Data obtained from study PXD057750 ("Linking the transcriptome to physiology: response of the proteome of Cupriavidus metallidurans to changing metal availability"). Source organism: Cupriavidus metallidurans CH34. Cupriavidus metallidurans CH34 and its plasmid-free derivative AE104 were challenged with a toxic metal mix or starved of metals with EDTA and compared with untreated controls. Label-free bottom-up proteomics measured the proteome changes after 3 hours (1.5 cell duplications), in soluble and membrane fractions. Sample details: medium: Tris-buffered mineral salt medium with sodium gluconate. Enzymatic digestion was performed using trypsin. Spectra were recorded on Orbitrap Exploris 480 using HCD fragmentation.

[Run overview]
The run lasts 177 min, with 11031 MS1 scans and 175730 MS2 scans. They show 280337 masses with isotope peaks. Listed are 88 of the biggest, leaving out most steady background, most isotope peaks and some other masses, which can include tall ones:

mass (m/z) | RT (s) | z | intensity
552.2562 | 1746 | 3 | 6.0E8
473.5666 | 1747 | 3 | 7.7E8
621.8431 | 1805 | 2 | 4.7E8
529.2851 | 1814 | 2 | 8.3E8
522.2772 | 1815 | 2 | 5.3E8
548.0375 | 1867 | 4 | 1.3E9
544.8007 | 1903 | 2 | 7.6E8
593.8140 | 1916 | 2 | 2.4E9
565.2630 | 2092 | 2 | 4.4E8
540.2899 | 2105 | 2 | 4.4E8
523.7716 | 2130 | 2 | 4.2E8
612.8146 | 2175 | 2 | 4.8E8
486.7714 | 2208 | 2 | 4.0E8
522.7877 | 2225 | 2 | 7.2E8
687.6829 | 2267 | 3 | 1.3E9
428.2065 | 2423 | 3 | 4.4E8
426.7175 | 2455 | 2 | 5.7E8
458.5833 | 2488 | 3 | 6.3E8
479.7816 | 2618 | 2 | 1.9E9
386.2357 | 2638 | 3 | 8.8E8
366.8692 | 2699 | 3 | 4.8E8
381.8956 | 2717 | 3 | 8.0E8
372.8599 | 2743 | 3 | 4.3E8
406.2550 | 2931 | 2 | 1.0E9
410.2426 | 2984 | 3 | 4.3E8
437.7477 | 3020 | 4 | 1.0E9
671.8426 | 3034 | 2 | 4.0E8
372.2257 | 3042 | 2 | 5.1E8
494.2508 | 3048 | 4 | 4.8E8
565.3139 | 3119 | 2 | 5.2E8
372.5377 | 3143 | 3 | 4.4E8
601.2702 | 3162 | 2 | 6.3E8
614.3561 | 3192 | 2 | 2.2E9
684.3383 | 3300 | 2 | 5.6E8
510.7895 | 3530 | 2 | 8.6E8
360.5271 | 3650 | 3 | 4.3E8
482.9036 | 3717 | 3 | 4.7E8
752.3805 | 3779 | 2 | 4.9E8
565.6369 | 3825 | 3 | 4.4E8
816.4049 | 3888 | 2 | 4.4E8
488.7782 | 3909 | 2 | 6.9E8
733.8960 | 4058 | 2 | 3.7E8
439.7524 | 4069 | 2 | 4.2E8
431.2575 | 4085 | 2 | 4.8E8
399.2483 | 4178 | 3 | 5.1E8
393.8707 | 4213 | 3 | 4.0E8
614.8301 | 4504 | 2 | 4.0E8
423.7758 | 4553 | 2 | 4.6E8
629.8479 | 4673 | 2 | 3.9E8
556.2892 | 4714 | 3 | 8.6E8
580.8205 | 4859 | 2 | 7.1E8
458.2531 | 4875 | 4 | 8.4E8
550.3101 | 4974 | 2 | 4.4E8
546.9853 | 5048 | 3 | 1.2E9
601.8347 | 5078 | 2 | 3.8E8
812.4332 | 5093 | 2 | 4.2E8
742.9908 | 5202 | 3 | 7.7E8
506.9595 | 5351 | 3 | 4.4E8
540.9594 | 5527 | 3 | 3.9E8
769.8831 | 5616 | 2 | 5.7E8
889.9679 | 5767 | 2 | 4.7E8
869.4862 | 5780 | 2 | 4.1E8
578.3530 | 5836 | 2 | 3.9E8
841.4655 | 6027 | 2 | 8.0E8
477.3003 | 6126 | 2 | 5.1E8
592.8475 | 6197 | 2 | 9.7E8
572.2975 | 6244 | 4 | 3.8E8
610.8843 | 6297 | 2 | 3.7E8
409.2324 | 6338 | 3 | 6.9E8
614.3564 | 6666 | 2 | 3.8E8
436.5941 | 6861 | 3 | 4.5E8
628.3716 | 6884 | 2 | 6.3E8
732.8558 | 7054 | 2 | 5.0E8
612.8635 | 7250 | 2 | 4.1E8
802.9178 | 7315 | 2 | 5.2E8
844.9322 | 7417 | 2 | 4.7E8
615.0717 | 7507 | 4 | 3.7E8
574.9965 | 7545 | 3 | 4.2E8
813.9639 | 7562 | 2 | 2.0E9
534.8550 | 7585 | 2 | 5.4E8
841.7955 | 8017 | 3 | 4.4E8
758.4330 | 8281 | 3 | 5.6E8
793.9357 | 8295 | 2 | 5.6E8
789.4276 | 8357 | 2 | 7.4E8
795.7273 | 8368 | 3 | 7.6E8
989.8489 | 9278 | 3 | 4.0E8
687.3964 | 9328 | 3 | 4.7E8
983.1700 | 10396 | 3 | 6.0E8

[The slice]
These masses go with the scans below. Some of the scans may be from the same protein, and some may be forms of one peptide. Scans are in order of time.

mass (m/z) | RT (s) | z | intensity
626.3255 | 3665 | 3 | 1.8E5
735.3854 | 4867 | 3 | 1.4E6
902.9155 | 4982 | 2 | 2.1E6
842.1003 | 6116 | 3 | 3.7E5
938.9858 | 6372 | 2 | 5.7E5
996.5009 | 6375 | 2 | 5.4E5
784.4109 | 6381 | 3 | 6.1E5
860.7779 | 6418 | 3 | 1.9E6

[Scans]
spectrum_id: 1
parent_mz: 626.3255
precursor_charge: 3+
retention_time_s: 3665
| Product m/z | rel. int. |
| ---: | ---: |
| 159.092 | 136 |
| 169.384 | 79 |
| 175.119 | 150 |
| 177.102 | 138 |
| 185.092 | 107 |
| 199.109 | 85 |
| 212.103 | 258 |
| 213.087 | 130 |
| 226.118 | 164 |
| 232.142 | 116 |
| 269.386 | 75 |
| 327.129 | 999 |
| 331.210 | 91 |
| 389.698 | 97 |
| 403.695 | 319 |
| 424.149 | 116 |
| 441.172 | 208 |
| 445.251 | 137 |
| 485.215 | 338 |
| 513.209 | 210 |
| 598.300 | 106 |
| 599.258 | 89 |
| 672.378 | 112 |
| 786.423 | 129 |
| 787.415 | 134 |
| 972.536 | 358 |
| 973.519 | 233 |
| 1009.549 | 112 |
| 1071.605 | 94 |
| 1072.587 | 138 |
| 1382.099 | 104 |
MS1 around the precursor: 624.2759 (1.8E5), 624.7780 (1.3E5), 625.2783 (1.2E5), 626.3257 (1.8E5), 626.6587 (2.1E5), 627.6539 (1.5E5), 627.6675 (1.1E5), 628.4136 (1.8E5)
Peptide: PDNTIQHVSVNNLNVGR
Confidence: very high
Fragment assignments:
175.119: y1
185.092: a2
213.087: b2
232.142: y2
327.129: b3
331.210: y3
403.695: b7²⁺
445.251: y4
672.378: y6
786.423: y7
972.536: y9
1071.605: y10

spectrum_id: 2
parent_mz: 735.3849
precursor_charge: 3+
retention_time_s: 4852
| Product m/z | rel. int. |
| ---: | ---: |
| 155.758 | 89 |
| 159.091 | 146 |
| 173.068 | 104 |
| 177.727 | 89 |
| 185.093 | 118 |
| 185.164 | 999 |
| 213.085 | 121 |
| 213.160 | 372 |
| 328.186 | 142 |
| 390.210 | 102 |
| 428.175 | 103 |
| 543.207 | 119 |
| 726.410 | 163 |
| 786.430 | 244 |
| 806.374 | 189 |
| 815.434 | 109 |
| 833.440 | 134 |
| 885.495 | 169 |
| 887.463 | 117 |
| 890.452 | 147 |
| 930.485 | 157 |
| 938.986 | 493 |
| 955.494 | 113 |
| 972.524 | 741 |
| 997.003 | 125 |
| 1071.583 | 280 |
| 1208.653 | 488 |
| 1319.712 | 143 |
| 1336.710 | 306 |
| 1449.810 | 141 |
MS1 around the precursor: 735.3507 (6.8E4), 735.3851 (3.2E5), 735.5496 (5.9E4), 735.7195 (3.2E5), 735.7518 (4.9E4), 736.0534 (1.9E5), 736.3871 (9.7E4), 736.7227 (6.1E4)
Against scan 1, this peptide measures about 327.18 Da heavier. Recurring here: that scan's y7, y9 and y10.
Peptide: IVDPDNTIQHVSVNNLNVGR
Confidence: very high
Fragment assignments:
185.164: a2
213.160: b2
328.186: b3
428.175: internal-PDNT
786.430: y7
885.495: y8
890.452: y16²⁺
930.485: y17-NH3²⁺
938.986: y17²⁺
955.494: y9-NH3
972.524: y9
1071.583: y10
1208.653: y11
1336.710: y12
1449.810: y13

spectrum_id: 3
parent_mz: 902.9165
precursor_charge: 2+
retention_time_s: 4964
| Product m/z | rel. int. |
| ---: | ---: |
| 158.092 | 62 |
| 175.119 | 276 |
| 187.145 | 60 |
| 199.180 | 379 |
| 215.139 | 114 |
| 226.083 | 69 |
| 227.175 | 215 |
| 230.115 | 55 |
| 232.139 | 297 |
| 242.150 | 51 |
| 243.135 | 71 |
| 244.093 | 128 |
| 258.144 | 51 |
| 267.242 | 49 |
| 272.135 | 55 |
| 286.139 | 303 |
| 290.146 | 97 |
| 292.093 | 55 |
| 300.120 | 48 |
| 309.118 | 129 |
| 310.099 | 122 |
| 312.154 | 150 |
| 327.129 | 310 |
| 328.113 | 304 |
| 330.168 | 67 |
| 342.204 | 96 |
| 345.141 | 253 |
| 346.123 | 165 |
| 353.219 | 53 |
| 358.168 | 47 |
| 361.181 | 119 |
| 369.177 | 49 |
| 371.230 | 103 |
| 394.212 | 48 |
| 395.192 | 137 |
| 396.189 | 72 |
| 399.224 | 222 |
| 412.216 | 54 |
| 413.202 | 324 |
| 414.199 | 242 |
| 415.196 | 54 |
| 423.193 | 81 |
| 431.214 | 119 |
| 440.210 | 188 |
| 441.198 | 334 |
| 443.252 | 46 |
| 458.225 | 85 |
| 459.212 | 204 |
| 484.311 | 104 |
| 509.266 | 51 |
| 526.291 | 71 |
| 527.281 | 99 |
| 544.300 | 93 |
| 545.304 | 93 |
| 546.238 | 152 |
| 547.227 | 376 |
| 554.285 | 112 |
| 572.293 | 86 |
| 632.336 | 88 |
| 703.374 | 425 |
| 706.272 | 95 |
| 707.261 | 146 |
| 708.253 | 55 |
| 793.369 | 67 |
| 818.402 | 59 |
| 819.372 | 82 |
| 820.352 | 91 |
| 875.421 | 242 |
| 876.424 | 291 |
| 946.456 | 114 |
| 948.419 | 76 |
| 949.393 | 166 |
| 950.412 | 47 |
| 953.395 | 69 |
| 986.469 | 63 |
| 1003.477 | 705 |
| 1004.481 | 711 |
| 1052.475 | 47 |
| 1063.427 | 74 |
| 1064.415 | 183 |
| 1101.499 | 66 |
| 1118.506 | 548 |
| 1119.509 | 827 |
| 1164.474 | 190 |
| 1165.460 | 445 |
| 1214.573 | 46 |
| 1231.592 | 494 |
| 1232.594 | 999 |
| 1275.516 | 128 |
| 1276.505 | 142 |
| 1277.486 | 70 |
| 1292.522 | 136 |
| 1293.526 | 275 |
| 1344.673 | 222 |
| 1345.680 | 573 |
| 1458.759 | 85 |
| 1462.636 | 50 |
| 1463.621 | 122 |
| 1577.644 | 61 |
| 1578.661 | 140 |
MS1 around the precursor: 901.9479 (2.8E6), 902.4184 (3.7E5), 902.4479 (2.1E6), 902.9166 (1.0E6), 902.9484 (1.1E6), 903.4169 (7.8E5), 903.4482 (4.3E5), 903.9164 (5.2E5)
Peptide: ILDGLQTDELC[Carbamidomethyl]PC[Carbamidomethyl]N[Deamidated]R
Confidence: very high
Fragment assignments:
158.092: y1-NH3
175.119: y1
199.180: a2
227.175: b2
272.135: y2-H2O
286.139: internal-LDG
290.146: y2
327.129: internal-QTD-H2O
328.113: internal-TDE-H2O
342.204: b3
345.141: internal-QTD
346.123: internal-TDE
371.230: a4
399.224: b4
414.199: internal-DGLQ
458.225: internal-LQTD
459.212: internal-TDEL
547.227: y4
707.261: y5
820.352: y6
949.393: y7
1064.415: y8
1165.460: y9
1275.516: y10-H2O
1276.505: y10-NH3
1293.526: y10
1463.621: y12
1578.661: y13

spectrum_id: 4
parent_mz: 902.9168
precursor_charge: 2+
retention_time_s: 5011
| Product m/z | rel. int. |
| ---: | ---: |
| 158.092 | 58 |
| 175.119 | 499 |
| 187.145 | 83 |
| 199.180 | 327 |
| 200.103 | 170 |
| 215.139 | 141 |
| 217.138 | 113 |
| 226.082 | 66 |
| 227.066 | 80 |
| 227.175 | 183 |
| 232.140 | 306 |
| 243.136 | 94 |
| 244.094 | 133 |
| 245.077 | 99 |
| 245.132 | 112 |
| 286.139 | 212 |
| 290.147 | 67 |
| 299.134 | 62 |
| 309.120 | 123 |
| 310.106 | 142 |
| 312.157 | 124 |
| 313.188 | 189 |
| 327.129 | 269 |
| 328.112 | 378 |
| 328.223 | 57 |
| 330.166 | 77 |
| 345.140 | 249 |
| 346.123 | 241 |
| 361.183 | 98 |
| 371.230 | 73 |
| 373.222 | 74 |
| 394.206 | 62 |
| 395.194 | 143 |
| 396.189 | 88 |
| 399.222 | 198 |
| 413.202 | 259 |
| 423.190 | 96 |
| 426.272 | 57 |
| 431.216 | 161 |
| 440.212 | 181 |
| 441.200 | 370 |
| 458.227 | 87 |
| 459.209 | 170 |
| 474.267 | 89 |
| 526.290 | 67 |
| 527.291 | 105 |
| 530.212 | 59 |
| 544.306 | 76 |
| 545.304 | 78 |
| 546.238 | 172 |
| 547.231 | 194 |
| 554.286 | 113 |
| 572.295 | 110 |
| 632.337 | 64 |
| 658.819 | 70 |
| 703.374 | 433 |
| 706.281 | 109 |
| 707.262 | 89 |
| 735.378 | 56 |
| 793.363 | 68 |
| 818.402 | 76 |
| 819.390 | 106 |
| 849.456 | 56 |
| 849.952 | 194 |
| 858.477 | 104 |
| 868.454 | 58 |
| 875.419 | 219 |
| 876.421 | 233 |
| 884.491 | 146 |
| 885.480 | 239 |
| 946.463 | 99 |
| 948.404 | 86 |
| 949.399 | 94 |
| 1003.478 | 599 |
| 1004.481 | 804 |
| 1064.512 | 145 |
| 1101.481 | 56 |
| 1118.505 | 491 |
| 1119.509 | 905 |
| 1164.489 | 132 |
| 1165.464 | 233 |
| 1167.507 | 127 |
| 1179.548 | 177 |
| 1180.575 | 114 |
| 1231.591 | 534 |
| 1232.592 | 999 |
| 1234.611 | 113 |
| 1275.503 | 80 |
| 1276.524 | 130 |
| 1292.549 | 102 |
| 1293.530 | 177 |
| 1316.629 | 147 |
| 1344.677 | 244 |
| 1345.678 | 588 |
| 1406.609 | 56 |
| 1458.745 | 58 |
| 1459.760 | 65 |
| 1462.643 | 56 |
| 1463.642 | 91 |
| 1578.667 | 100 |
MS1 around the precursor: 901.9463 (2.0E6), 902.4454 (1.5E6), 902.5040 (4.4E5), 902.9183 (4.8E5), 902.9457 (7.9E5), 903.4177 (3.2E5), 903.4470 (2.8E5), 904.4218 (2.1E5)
Same precursor as scan 3. The peaks in common include that scan's y2, y4, y5, y7, y9, y10, y12 and y13.
Peptide: ILDGLQTDELC[Carbamidomethyl]PC[Carbamidomethyl]N[Deamidated]R
Confidence: high
Fragment assignments:
158.092: y1-NH3
175.119: y1
199.180: a2
227.175: b2
290.147: y2
371.230: a4
399.222: b4
530.212: y4-NH3
547.231: y4
707.262: y5
949.399: y7
1165.464: y9
1275.503: y10-H2O
1293.530: y10
1406.609: y11
1463.642: y12
1578.667: y13

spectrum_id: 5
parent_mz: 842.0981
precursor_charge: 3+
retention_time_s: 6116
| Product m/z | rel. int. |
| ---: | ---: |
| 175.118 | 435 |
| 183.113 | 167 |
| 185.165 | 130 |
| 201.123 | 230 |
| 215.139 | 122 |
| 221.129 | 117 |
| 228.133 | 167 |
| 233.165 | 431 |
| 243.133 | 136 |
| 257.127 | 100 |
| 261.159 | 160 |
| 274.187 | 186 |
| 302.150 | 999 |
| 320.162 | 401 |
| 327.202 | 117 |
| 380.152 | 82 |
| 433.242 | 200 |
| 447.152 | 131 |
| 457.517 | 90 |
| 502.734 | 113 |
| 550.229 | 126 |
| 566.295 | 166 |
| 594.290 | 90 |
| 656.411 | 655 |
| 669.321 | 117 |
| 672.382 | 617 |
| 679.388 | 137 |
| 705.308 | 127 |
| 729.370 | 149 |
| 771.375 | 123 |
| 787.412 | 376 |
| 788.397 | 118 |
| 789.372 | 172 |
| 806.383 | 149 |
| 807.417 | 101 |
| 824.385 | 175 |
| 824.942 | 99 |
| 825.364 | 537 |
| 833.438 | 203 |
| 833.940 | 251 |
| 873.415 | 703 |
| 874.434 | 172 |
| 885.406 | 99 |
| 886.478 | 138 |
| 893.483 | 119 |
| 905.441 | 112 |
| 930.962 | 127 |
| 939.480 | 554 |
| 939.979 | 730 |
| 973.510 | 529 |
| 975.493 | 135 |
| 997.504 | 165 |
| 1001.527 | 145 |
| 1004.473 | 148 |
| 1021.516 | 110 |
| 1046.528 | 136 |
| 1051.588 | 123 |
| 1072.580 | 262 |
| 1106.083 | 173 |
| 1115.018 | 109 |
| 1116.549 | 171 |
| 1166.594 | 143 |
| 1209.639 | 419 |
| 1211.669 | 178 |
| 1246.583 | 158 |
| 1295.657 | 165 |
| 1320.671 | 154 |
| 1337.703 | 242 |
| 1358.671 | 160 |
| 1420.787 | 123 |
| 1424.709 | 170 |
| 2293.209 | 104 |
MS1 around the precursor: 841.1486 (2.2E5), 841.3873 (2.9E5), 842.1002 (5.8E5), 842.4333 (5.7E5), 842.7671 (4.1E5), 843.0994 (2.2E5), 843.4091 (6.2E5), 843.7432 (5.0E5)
Peptide: ATFIVDPDNTIQHVSVN[Deamidated]NLNVGR
Confidence: high
Fragment assignments:
175.118: y1
302.150: b3-H2O
320.162: b3
327.202: internal-LNV
433.242: b4
669.321: internal-PDNTIQ
672.382: y6
787.412: y7
833.438: y15²⁺
833.940: y15²⁺ isotope
886.478: y8
930.962: y17-NH3²⁺
939.480: y17²⁺
939.979: y17²⁺ isotope
973.510: y9
1046.528: y19²⁺
1072.580: y10
1166.594: b22-H2O²⁺
1209.639: y11
1320.671: y12-NH3
1337.703: y12

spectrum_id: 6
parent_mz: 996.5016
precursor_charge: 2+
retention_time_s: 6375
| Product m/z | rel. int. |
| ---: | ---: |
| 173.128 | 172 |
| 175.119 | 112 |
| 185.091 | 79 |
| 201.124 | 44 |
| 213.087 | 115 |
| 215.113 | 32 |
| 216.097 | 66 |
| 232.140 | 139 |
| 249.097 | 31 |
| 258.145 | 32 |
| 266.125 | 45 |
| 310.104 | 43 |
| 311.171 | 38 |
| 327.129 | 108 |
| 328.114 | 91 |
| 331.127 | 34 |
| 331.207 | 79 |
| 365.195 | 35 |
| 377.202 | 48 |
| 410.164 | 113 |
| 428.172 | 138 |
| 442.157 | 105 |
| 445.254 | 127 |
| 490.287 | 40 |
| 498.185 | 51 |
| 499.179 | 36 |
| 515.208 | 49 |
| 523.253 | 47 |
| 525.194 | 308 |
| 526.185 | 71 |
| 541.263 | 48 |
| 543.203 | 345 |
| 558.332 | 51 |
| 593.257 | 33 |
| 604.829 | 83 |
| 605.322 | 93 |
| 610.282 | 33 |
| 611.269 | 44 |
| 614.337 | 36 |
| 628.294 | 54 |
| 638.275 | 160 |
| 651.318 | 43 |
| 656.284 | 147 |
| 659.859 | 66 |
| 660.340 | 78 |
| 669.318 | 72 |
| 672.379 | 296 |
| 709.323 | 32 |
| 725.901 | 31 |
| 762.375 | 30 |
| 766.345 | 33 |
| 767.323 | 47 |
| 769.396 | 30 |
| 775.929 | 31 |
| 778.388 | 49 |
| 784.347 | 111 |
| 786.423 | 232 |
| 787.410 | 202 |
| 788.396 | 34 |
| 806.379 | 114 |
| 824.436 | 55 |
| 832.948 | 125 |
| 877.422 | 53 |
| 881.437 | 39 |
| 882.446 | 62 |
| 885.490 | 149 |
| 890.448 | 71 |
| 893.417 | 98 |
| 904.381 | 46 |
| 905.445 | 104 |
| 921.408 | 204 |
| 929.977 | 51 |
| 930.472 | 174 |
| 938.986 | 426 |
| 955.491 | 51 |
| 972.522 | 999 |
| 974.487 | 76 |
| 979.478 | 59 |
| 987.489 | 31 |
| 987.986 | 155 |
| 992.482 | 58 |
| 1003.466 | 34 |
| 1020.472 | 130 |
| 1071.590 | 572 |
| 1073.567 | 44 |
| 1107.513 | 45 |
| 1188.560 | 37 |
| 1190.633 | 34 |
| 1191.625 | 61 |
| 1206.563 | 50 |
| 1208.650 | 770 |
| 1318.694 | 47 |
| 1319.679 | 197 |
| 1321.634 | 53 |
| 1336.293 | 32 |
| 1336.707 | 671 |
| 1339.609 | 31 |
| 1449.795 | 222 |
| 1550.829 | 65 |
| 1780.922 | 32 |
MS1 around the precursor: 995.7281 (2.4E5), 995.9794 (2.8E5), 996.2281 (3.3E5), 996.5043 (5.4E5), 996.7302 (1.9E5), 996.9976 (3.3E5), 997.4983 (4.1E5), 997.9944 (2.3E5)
Compared with scan 1, this peptide measures about 115.03 Da heavier. Shared peaks include scan 1's y1, y2, y3, y4, y6, y7, y9 and y10. Shifted by that mass: that scan's b2 to 328.114 (b3 here), b3 to 442.157 (b4 here).
Peptide: DPDNTIQHVSVNNLNVGR
Confidence: very high
Fragment assignments:
175.119: y1
185.091: a2
213.087: b2
215.113: y2-NH3
216.097: internal-NT
232.140: y2
266.125: internal-QH
310.104: b3-H2O
327.129: internal-PDN
328.114: b3
331.127: internal-DNT
331.207: y3
365.195: internal-QHV
442.157: b4
445.254: y4
515.208: a5
525.194: b5-H2O
541.263: internal-PDNTI
543.203: b5
558.332: y5
604.829: y11²⁺
628.294: a6
638.275: b6-H2O
656.284: b6
659.859: y12-H2O²⁺
660.340: y12-NH3²⁺
669.318: internal-PDNTIQ
672.379: y6
709.323: b13-NH3²⁺
766.345: b7-H2O
767.323: b7-NH3
769.396: y7-NH3
775.929: y14²⁺
784.347: b7
786.423: y7
824.436: y15-NH3²⁺
832.948: y15²⁺
885.490: y8
890.448: y16²⁺
893.417: a8
904.381: b8-NH3
921.408: b8
929.977: y17-H2O²⁺
930.472: y17-NH3²⁺
938.986: y17²⁺
955.491: y9-NH3
972.522: y9
987.489: precursor-H2O²⁺
987.986: precursor-NH3²⁺
992.482: a9
1020.472: b9
1071.590: y10
1107.513: b10
1188.560: b11-H2O
1190.633: y11-H2O
1191.625: y11-NH3
1206.563: b11
1208.650: y11
1318.694: y12-H2O
1319.679: y12-NH3
1336.707: y12
1449.795: y13
1550.829: y14

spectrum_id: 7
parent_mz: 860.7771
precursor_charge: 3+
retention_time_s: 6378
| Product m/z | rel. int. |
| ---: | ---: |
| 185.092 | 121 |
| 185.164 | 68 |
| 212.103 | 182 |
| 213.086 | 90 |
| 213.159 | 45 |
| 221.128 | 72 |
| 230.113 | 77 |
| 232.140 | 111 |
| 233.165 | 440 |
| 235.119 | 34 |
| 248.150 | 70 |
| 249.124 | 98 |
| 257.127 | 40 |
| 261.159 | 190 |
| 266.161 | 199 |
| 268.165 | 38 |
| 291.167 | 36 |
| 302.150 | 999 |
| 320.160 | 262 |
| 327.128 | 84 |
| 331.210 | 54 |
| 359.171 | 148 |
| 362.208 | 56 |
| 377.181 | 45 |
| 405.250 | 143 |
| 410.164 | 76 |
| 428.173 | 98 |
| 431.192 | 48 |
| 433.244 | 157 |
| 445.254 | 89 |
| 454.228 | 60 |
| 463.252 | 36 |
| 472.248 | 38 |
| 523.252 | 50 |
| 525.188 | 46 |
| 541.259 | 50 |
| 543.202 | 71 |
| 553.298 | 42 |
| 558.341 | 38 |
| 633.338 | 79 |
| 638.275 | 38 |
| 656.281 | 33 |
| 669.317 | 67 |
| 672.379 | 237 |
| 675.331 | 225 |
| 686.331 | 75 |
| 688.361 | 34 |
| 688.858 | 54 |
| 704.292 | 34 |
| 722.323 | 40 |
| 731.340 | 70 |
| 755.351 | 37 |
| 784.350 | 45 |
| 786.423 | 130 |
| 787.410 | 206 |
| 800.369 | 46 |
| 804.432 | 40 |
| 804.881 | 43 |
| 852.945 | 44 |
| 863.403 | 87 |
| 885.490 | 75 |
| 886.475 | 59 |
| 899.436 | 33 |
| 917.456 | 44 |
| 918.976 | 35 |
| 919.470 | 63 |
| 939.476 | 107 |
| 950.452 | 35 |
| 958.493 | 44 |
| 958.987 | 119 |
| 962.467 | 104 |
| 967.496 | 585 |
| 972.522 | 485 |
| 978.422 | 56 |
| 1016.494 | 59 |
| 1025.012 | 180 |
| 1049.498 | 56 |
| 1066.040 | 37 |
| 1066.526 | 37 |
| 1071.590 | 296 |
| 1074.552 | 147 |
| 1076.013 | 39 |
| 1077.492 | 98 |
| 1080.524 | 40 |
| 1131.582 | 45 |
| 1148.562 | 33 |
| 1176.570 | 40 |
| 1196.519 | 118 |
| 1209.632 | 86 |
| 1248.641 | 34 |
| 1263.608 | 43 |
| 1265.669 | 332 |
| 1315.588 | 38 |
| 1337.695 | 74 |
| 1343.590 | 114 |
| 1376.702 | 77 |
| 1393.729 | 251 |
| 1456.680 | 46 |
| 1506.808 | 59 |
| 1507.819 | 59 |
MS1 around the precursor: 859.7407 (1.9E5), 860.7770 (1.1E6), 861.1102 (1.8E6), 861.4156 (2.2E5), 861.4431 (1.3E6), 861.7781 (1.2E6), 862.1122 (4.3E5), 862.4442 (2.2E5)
Against scan 5, the neutral mass is about 56.04 Da heavier. Shared peaks include scan 5's b3, b4 and y6. Shifted by that mass, divided by the ion's charge: scan 5's y11 to 1265.669, y12 to 1393.729, y17²⁺ to 967.496, y19²⁺ to 1074.552.
Peptide: ATFIVDPDNTIQH[Carbamidomethyl]VSVNNLNVGR
Confidence: high
Fragment assignments:
185.092: internal-DP-CO
185.164: internal-IV-CO
213.086: internal-DP
213.159: internal-IV
221.128: internal-TF-CO
232.140: y2
233.165: internal-FI-CO
249.124: internal-TF
261.159: internal-FI
302.150: b3-H2O
320.160: b3
327.128: internal-PDN
331.210: y3
362.208: internal-TFI
405.250: a4
433.244: b4
445.254: y4
541.259: internal-PDNTI
558.341: y5
633.338: y11²⁺
669.317: internal-PDNTIQ
672.379: y6
688.361: y12-H2O²⁺
688.858: y12-NH3²⁺
786.423: y7
804.432: y14²⁺
852.945: y15-NH3²⁺
885.490: y8
918.976: y16²⁺
919.470: y16²⁺ isotope
958.493: y17-H2O²⁺
958.987: y17-NH3²⁺
967.496: y17²⁺
972.522: y9
1016.494: y18-NH3²⁺
1025.012: y18²⁺
1071.590: y10
1074.552: y19²⁺
1248.641: y11-NH3
1265.669: y11
1376.702: y12-NH3
1393.729: y12
1506.808: y13
1507.819: y13 isotope

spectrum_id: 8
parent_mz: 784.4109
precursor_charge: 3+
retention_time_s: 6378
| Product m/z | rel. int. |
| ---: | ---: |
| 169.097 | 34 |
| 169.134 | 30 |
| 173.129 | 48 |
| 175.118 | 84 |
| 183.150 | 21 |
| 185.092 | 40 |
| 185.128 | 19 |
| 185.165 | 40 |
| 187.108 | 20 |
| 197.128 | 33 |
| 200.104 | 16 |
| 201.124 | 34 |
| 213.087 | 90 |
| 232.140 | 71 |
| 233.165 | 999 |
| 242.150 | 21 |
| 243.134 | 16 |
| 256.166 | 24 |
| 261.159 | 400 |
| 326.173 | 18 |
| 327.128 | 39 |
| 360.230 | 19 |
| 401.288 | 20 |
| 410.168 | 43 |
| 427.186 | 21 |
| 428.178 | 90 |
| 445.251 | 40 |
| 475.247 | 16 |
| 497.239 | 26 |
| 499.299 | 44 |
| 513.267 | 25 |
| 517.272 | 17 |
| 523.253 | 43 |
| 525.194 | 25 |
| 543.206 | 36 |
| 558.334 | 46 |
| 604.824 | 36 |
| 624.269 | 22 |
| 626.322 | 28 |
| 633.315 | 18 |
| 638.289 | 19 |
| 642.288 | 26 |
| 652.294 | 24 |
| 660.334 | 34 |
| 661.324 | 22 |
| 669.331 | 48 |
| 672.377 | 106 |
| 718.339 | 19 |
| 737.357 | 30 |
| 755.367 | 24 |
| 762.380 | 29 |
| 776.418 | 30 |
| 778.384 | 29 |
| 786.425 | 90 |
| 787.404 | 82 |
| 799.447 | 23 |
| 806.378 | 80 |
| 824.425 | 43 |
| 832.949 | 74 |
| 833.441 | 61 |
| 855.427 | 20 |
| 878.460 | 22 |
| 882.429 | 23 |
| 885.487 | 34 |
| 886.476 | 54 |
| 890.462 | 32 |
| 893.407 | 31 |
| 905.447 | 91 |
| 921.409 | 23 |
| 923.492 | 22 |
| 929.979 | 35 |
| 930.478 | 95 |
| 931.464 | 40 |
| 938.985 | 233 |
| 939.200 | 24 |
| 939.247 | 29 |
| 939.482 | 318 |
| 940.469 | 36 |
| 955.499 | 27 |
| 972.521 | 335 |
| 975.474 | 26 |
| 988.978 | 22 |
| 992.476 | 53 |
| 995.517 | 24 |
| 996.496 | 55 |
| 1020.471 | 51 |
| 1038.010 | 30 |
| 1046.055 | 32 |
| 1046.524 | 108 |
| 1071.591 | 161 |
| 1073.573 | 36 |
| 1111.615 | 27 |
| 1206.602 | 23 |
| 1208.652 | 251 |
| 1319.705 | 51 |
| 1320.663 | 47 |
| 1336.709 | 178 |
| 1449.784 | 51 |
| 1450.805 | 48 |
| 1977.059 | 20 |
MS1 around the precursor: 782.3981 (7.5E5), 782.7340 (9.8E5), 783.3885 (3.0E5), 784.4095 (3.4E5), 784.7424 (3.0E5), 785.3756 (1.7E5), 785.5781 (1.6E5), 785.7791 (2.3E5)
Compared with scan 2, this peptide measures about 147.08 Da heavier. Shared peaks include that scan's y8, y9, y10, y11, y12, y13, y16²⁺ and y17²⁺. Moved by the same mass: scan 2's b2 to 360.230 (b3 here).
Peptide: FIVDPDNTIQHVSVNNLNVGR
Confidence: very high
Fragment assignments:
169.097: internal-VS-H2O
175.118: y1
185.092: internal-DP-CO
187.108: internal-VS
213.087: internal-DP
232.140: y2
233.165: a2
242.150: internal-IQ
261.159: b2
327.128: internal-PDN
360.230: b3
428.178: internal-PDNT
445.251: y4
558.334: y5
604.824: y11²⁺
660.334: y12-NH3²⁺
669.331: b6-H2O
672.377: y6
786.425: y7
824.425: y15-NH3²⁺
832.949: y15²⁺
885.487: y8
890.462: y16²⁺
929.979: y17-H2O²⁺
930.478: y17-NH3²⁺
938.985: y17²⁺
939.482: y17²⁺ isotope
955.499: y9-NH3
972.521: y9
996.496: y18²⁺
1071.591: y10
1208.652: y11
1336.709: y12
1449.784: y13

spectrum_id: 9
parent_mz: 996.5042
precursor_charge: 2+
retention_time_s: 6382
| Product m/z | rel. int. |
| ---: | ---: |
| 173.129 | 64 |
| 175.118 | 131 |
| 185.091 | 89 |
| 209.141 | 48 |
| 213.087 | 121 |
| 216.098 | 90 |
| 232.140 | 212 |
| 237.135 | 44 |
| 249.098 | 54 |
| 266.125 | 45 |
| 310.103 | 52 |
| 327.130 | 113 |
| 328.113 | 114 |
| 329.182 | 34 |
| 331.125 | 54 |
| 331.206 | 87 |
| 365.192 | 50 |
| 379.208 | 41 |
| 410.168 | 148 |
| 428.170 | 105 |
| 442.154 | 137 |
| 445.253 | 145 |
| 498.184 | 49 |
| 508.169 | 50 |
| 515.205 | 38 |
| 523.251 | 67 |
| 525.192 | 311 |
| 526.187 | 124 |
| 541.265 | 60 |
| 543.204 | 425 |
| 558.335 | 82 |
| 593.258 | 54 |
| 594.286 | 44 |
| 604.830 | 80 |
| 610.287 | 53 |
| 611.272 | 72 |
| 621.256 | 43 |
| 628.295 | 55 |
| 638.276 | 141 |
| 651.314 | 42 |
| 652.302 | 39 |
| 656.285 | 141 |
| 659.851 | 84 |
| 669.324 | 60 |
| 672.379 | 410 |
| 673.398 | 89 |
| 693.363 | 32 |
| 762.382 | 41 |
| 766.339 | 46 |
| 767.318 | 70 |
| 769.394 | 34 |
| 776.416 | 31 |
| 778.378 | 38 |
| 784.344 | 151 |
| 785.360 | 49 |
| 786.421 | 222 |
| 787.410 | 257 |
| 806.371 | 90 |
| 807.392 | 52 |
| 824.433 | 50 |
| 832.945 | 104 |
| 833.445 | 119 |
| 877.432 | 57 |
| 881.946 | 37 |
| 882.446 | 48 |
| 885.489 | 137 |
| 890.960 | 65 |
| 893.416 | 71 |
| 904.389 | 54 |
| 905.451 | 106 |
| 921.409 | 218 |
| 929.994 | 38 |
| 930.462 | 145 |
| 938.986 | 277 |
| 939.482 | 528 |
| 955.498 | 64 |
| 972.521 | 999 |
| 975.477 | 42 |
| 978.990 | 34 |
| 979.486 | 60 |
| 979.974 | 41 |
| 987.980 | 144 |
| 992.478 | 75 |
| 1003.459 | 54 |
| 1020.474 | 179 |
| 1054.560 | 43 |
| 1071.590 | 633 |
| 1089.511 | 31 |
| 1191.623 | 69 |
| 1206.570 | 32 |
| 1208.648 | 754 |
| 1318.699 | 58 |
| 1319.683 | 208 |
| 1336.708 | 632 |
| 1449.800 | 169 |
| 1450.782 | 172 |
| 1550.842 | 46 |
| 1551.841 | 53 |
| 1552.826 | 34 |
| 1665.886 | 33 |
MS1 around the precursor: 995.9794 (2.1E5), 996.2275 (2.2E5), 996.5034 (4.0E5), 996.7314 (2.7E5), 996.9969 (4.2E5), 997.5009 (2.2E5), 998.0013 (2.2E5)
The same precursor as scan 6 and at about the same time. Recurring here: scan 6's y10, y11, y11²⁺, y12, y13, y14, y15²⁺ and y17²⁺.
Peptide: DPDNTIQHVSVNNLNVGR
Confidence: high
Fragment assignments:
175.118: y1
185.091: a2
209.141: internal-HV-CO
213.087: b2
216.098: internal-NT
232.140: y2
237.135: internal-HV
266.125: internal-QH
310.103: b3-H2O
327.130: internal-PDN
328.113: b3
329.182: internal-NTI
331.125: internal-DNT
331.206: y3
365.192: internal-QHV
379.208: internal-IQH
442.154: b4
445.253: y4
525.192: b5-H2O
541.265: internal-PDNTI
543.204: b5
558.335: y5
604.830: y11²⁺
628.295: a6
638.276: b6-H2O
652.302: b12-NH3²⁺
656.285: b6
659.851: y12-H2O²⁺
669.324: internal-PDNTIQ
672.379: y6
766.339: b7-H2O
767.318: b7-NH3
769.394: y7-NH3
784.344: b7
786.421: y7
824.433: y15-NH3²⁺
832.945: y15²⁺
833.445: y15²⁺ isotope
881.946: y16-NH3²⁺
882.446: y16-NH3²⁺ isotope
885.489: y8
893.416: a8
921.409: b8
930.462: y17-NH3²⁺
938.986: y17²⁺
939.482: y17²⁺ isotope
955.498: y9-NH3
972.521: y9
987.980: precursor-NH3²⁺
992.478: a9
1020.474: b9
1054.560: y10-NH3
1071.590: y10
1191.623: y11-NH3
1206.570: b11
1208.648: y11
1318.699: y12-H2O
1319.683: y12-NH3
1336.708: y12
1449.800: y13
1550.842: y14
1551.841: y14 isotope

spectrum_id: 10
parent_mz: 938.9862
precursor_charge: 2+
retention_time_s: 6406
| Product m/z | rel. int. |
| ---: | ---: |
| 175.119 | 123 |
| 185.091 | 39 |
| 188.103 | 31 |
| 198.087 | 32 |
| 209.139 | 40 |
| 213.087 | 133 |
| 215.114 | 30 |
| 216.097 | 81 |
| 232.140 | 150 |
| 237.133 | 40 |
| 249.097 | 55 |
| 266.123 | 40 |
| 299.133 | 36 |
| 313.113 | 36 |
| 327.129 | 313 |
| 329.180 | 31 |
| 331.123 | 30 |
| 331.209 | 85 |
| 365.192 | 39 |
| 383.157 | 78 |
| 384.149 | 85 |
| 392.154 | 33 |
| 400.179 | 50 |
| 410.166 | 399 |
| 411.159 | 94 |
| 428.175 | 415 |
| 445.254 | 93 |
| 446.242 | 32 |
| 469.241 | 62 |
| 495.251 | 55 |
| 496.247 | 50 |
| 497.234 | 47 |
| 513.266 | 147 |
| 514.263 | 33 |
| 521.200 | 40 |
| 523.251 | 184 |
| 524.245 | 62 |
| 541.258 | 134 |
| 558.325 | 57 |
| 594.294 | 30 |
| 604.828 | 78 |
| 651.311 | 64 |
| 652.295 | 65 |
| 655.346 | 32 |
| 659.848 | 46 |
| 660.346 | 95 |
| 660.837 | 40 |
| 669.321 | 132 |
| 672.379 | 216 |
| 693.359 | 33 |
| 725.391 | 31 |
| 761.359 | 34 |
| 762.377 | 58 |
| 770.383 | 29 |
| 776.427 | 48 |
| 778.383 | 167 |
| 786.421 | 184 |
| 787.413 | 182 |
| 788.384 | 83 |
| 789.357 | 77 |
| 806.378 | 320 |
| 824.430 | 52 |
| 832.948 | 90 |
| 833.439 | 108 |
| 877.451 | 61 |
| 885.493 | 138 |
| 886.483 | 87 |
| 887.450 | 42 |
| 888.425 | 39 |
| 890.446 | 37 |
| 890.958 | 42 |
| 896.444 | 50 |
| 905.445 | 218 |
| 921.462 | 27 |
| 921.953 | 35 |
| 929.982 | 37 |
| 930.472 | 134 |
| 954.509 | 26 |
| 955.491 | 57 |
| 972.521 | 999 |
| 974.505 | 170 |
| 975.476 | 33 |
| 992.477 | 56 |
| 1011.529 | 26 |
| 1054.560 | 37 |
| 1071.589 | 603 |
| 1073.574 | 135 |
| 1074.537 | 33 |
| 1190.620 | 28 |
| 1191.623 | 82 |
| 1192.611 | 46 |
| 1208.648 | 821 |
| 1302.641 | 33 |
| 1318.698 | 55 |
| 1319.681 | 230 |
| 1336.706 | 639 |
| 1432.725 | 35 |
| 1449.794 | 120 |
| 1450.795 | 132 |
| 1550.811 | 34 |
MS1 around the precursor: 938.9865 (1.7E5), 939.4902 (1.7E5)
Same neutral mass as scan 1, in a different charge state, but 46 min later. Shared peaks include that scan's y1, y2, y3, y4, y6, y7, y9 and y10.
Peptide: PDNTIQHVSVNNLNVGR
Confidence: very high
Fragment assignments:
175.119: y1
185.091: a2
188.103: internal-NT-CO
198.087: internal-NT-H2O
209.139: internal-HV-CO
213.087: b2
215.114: y2-NH3
216.097: internal-NT
232.140: y2
237.133: internal-HV
266.123: internal-QH
299.133: a3
313.113: internal-DNT-H2O
327.129: b3
329.180: internal-NTI
331.123: internal-DNT
331.209: y3
365.192: internal-QHV
400.179: a4
410.166: b4-H2O
428.175: b4
445.254: y4
513.266: a5
523.251: b5-H2O
541.258: b5
594.294: b11-H2O²⁺
604.828: y11²⁺
651.311: b6-H2O
652.295: b6-NH3
655.346: y6-NH3
659.848: y12-H2O²⁺
660.346: y12-NH3²⁺
669.321: b6
672.379: y6
725.391: y13²⁺
778.383: a7
786.421: y7
789.357: b7-NH3
806.378: b7
824.430: y15-NH3²⁺
832.948: y15²⁺
877.451: a8
885.493: y8
888.425: b8-NH3
905.445: b8
929.982: precursor-H2O²⁺
930.472: precursor-NH3²⁺
954.509: y9-H2O
955.491: y9-NH3
972.521: y9
992.477: b9
1054.560: y10-NH3
1071.589: y10
1191.623: y11-NH3
1208.648: y11
1318.698: y12-H2O
1319.681: y12-NH3
1336.706: y12
1432.725: b13
1449.794: y13
1450.795: y13 isotope

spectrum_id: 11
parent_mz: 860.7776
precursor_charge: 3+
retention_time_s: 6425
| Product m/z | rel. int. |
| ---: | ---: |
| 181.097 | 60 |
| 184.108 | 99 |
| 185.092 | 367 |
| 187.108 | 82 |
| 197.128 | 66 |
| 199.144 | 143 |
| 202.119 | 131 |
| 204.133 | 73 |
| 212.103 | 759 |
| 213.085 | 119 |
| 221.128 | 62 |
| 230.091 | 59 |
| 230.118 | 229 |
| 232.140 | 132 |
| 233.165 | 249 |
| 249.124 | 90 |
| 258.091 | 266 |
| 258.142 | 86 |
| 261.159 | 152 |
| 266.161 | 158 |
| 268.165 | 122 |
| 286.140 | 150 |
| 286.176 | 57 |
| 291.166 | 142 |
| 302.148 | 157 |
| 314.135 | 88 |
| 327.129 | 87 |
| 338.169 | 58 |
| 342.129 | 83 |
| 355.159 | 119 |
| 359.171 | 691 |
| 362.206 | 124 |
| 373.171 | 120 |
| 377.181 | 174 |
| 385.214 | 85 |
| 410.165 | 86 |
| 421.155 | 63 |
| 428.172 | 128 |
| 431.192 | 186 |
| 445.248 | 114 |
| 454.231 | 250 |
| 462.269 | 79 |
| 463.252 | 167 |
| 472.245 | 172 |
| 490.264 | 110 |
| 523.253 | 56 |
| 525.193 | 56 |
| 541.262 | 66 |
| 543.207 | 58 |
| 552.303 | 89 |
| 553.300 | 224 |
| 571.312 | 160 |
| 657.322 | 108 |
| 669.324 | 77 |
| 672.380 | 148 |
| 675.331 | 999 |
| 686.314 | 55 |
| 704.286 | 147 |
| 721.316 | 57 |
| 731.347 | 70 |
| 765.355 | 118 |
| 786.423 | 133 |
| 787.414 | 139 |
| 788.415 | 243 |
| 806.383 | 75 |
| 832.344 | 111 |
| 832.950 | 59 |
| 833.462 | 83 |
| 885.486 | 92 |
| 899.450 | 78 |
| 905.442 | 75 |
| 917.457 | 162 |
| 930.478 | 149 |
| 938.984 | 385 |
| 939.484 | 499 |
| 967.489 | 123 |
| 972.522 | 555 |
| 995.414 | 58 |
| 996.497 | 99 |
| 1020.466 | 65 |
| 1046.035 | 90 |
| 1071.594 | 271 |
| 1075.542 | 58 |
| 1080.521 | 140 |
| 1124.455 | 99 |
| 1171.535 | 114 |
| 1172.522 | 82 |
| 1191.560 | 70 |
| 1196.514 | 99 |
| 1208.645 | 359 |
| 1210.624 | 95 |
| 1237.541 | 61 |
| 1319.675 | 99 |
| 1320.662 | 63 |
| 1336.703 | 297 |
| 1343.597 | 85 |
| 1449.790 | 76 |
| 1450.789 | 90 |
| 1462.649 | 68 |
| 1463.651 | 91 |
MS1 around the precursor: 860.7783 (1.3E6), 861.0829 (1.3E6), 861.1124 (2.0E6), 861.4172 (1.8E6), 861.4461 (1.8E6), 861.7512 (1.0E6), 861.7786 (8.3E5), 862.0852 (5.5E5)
The same precursor as scan 7. A modification may sit on another residue here, which would move the fragments between the two sites. Shared peaks include scan 7's y2, y4, y6, y7, y8, y9 and y10.
Peptide: [Carbamidomethyl]-ATFIVDPDNTIQHVSVNNLNVGR
Confidence: moderate
Fragment assignments:
202.119: a2
212.103: b2-H2O
230.118: b2
232.140: y2
268.165: internal-VSV-H2O
286.176: internal-VSV
327.129: internal-PDN
359.171: b3-H2O
362.206: internal-TFI
377.181: b3
445.248: y4
462.269: a4
490.264: b4
541.262: internal-PDNTI
669.324: internal-PDNTIQ
672.380: y6
786.423: y7
832.950: y15²⁺
885.486: y8
930.478: y17-NH3²⁺
938.984: y17²⁺
939.484: y17²⁺ isotope
972.522: y9
996.497: y18²⁺
1046.035: y19²⁺
1071.594: y10
1208.645: y11
1319.675: y12-NH3
1336.703: y12
1449.790: y13
1450.789: y13 isotope

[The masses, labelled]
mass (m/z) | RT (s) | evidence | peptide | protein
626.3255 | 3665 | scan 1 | PDNTIQHVSVNNLNVGR | ahpC
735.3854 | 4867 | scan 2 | IVDPDNTIQHVSVNNLNVGR | ahpC
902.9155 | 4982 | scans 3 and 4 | ILDGLQTDELC[Carbamidomethyl]PC[Carbamidomethyl]N[Deamidated]R | ahpC
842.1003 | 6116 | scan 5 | ATFIVDPDNTIQHVSVN[Deamidated]NLNVGR | ahpC
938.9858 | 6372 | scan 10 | PDNTIQHVSVNNLNVGR | ahpC
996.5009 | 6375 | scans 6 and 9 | DPDNTIQHVSVNNLNVGR | ahpC
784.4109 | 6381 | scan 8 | FIVDPDNTIQHVSVNNLNVGR | ahpC
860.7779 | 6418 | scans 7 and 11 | ATFIVDPDNTIQH[Carbamidomethyl]VSVNNLNVGR | ahpC

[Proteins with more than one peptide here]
- Scans 1, 2, 3, 4, 5, 6, 7, 8, 9 and 10: 6 peptides of Alkyl hydroperoxide reductase C (ahpC, Q1LLZ7). These scans cover residues 131-153 and 161-175 of its 182 residues. Scan 11 may belong here too.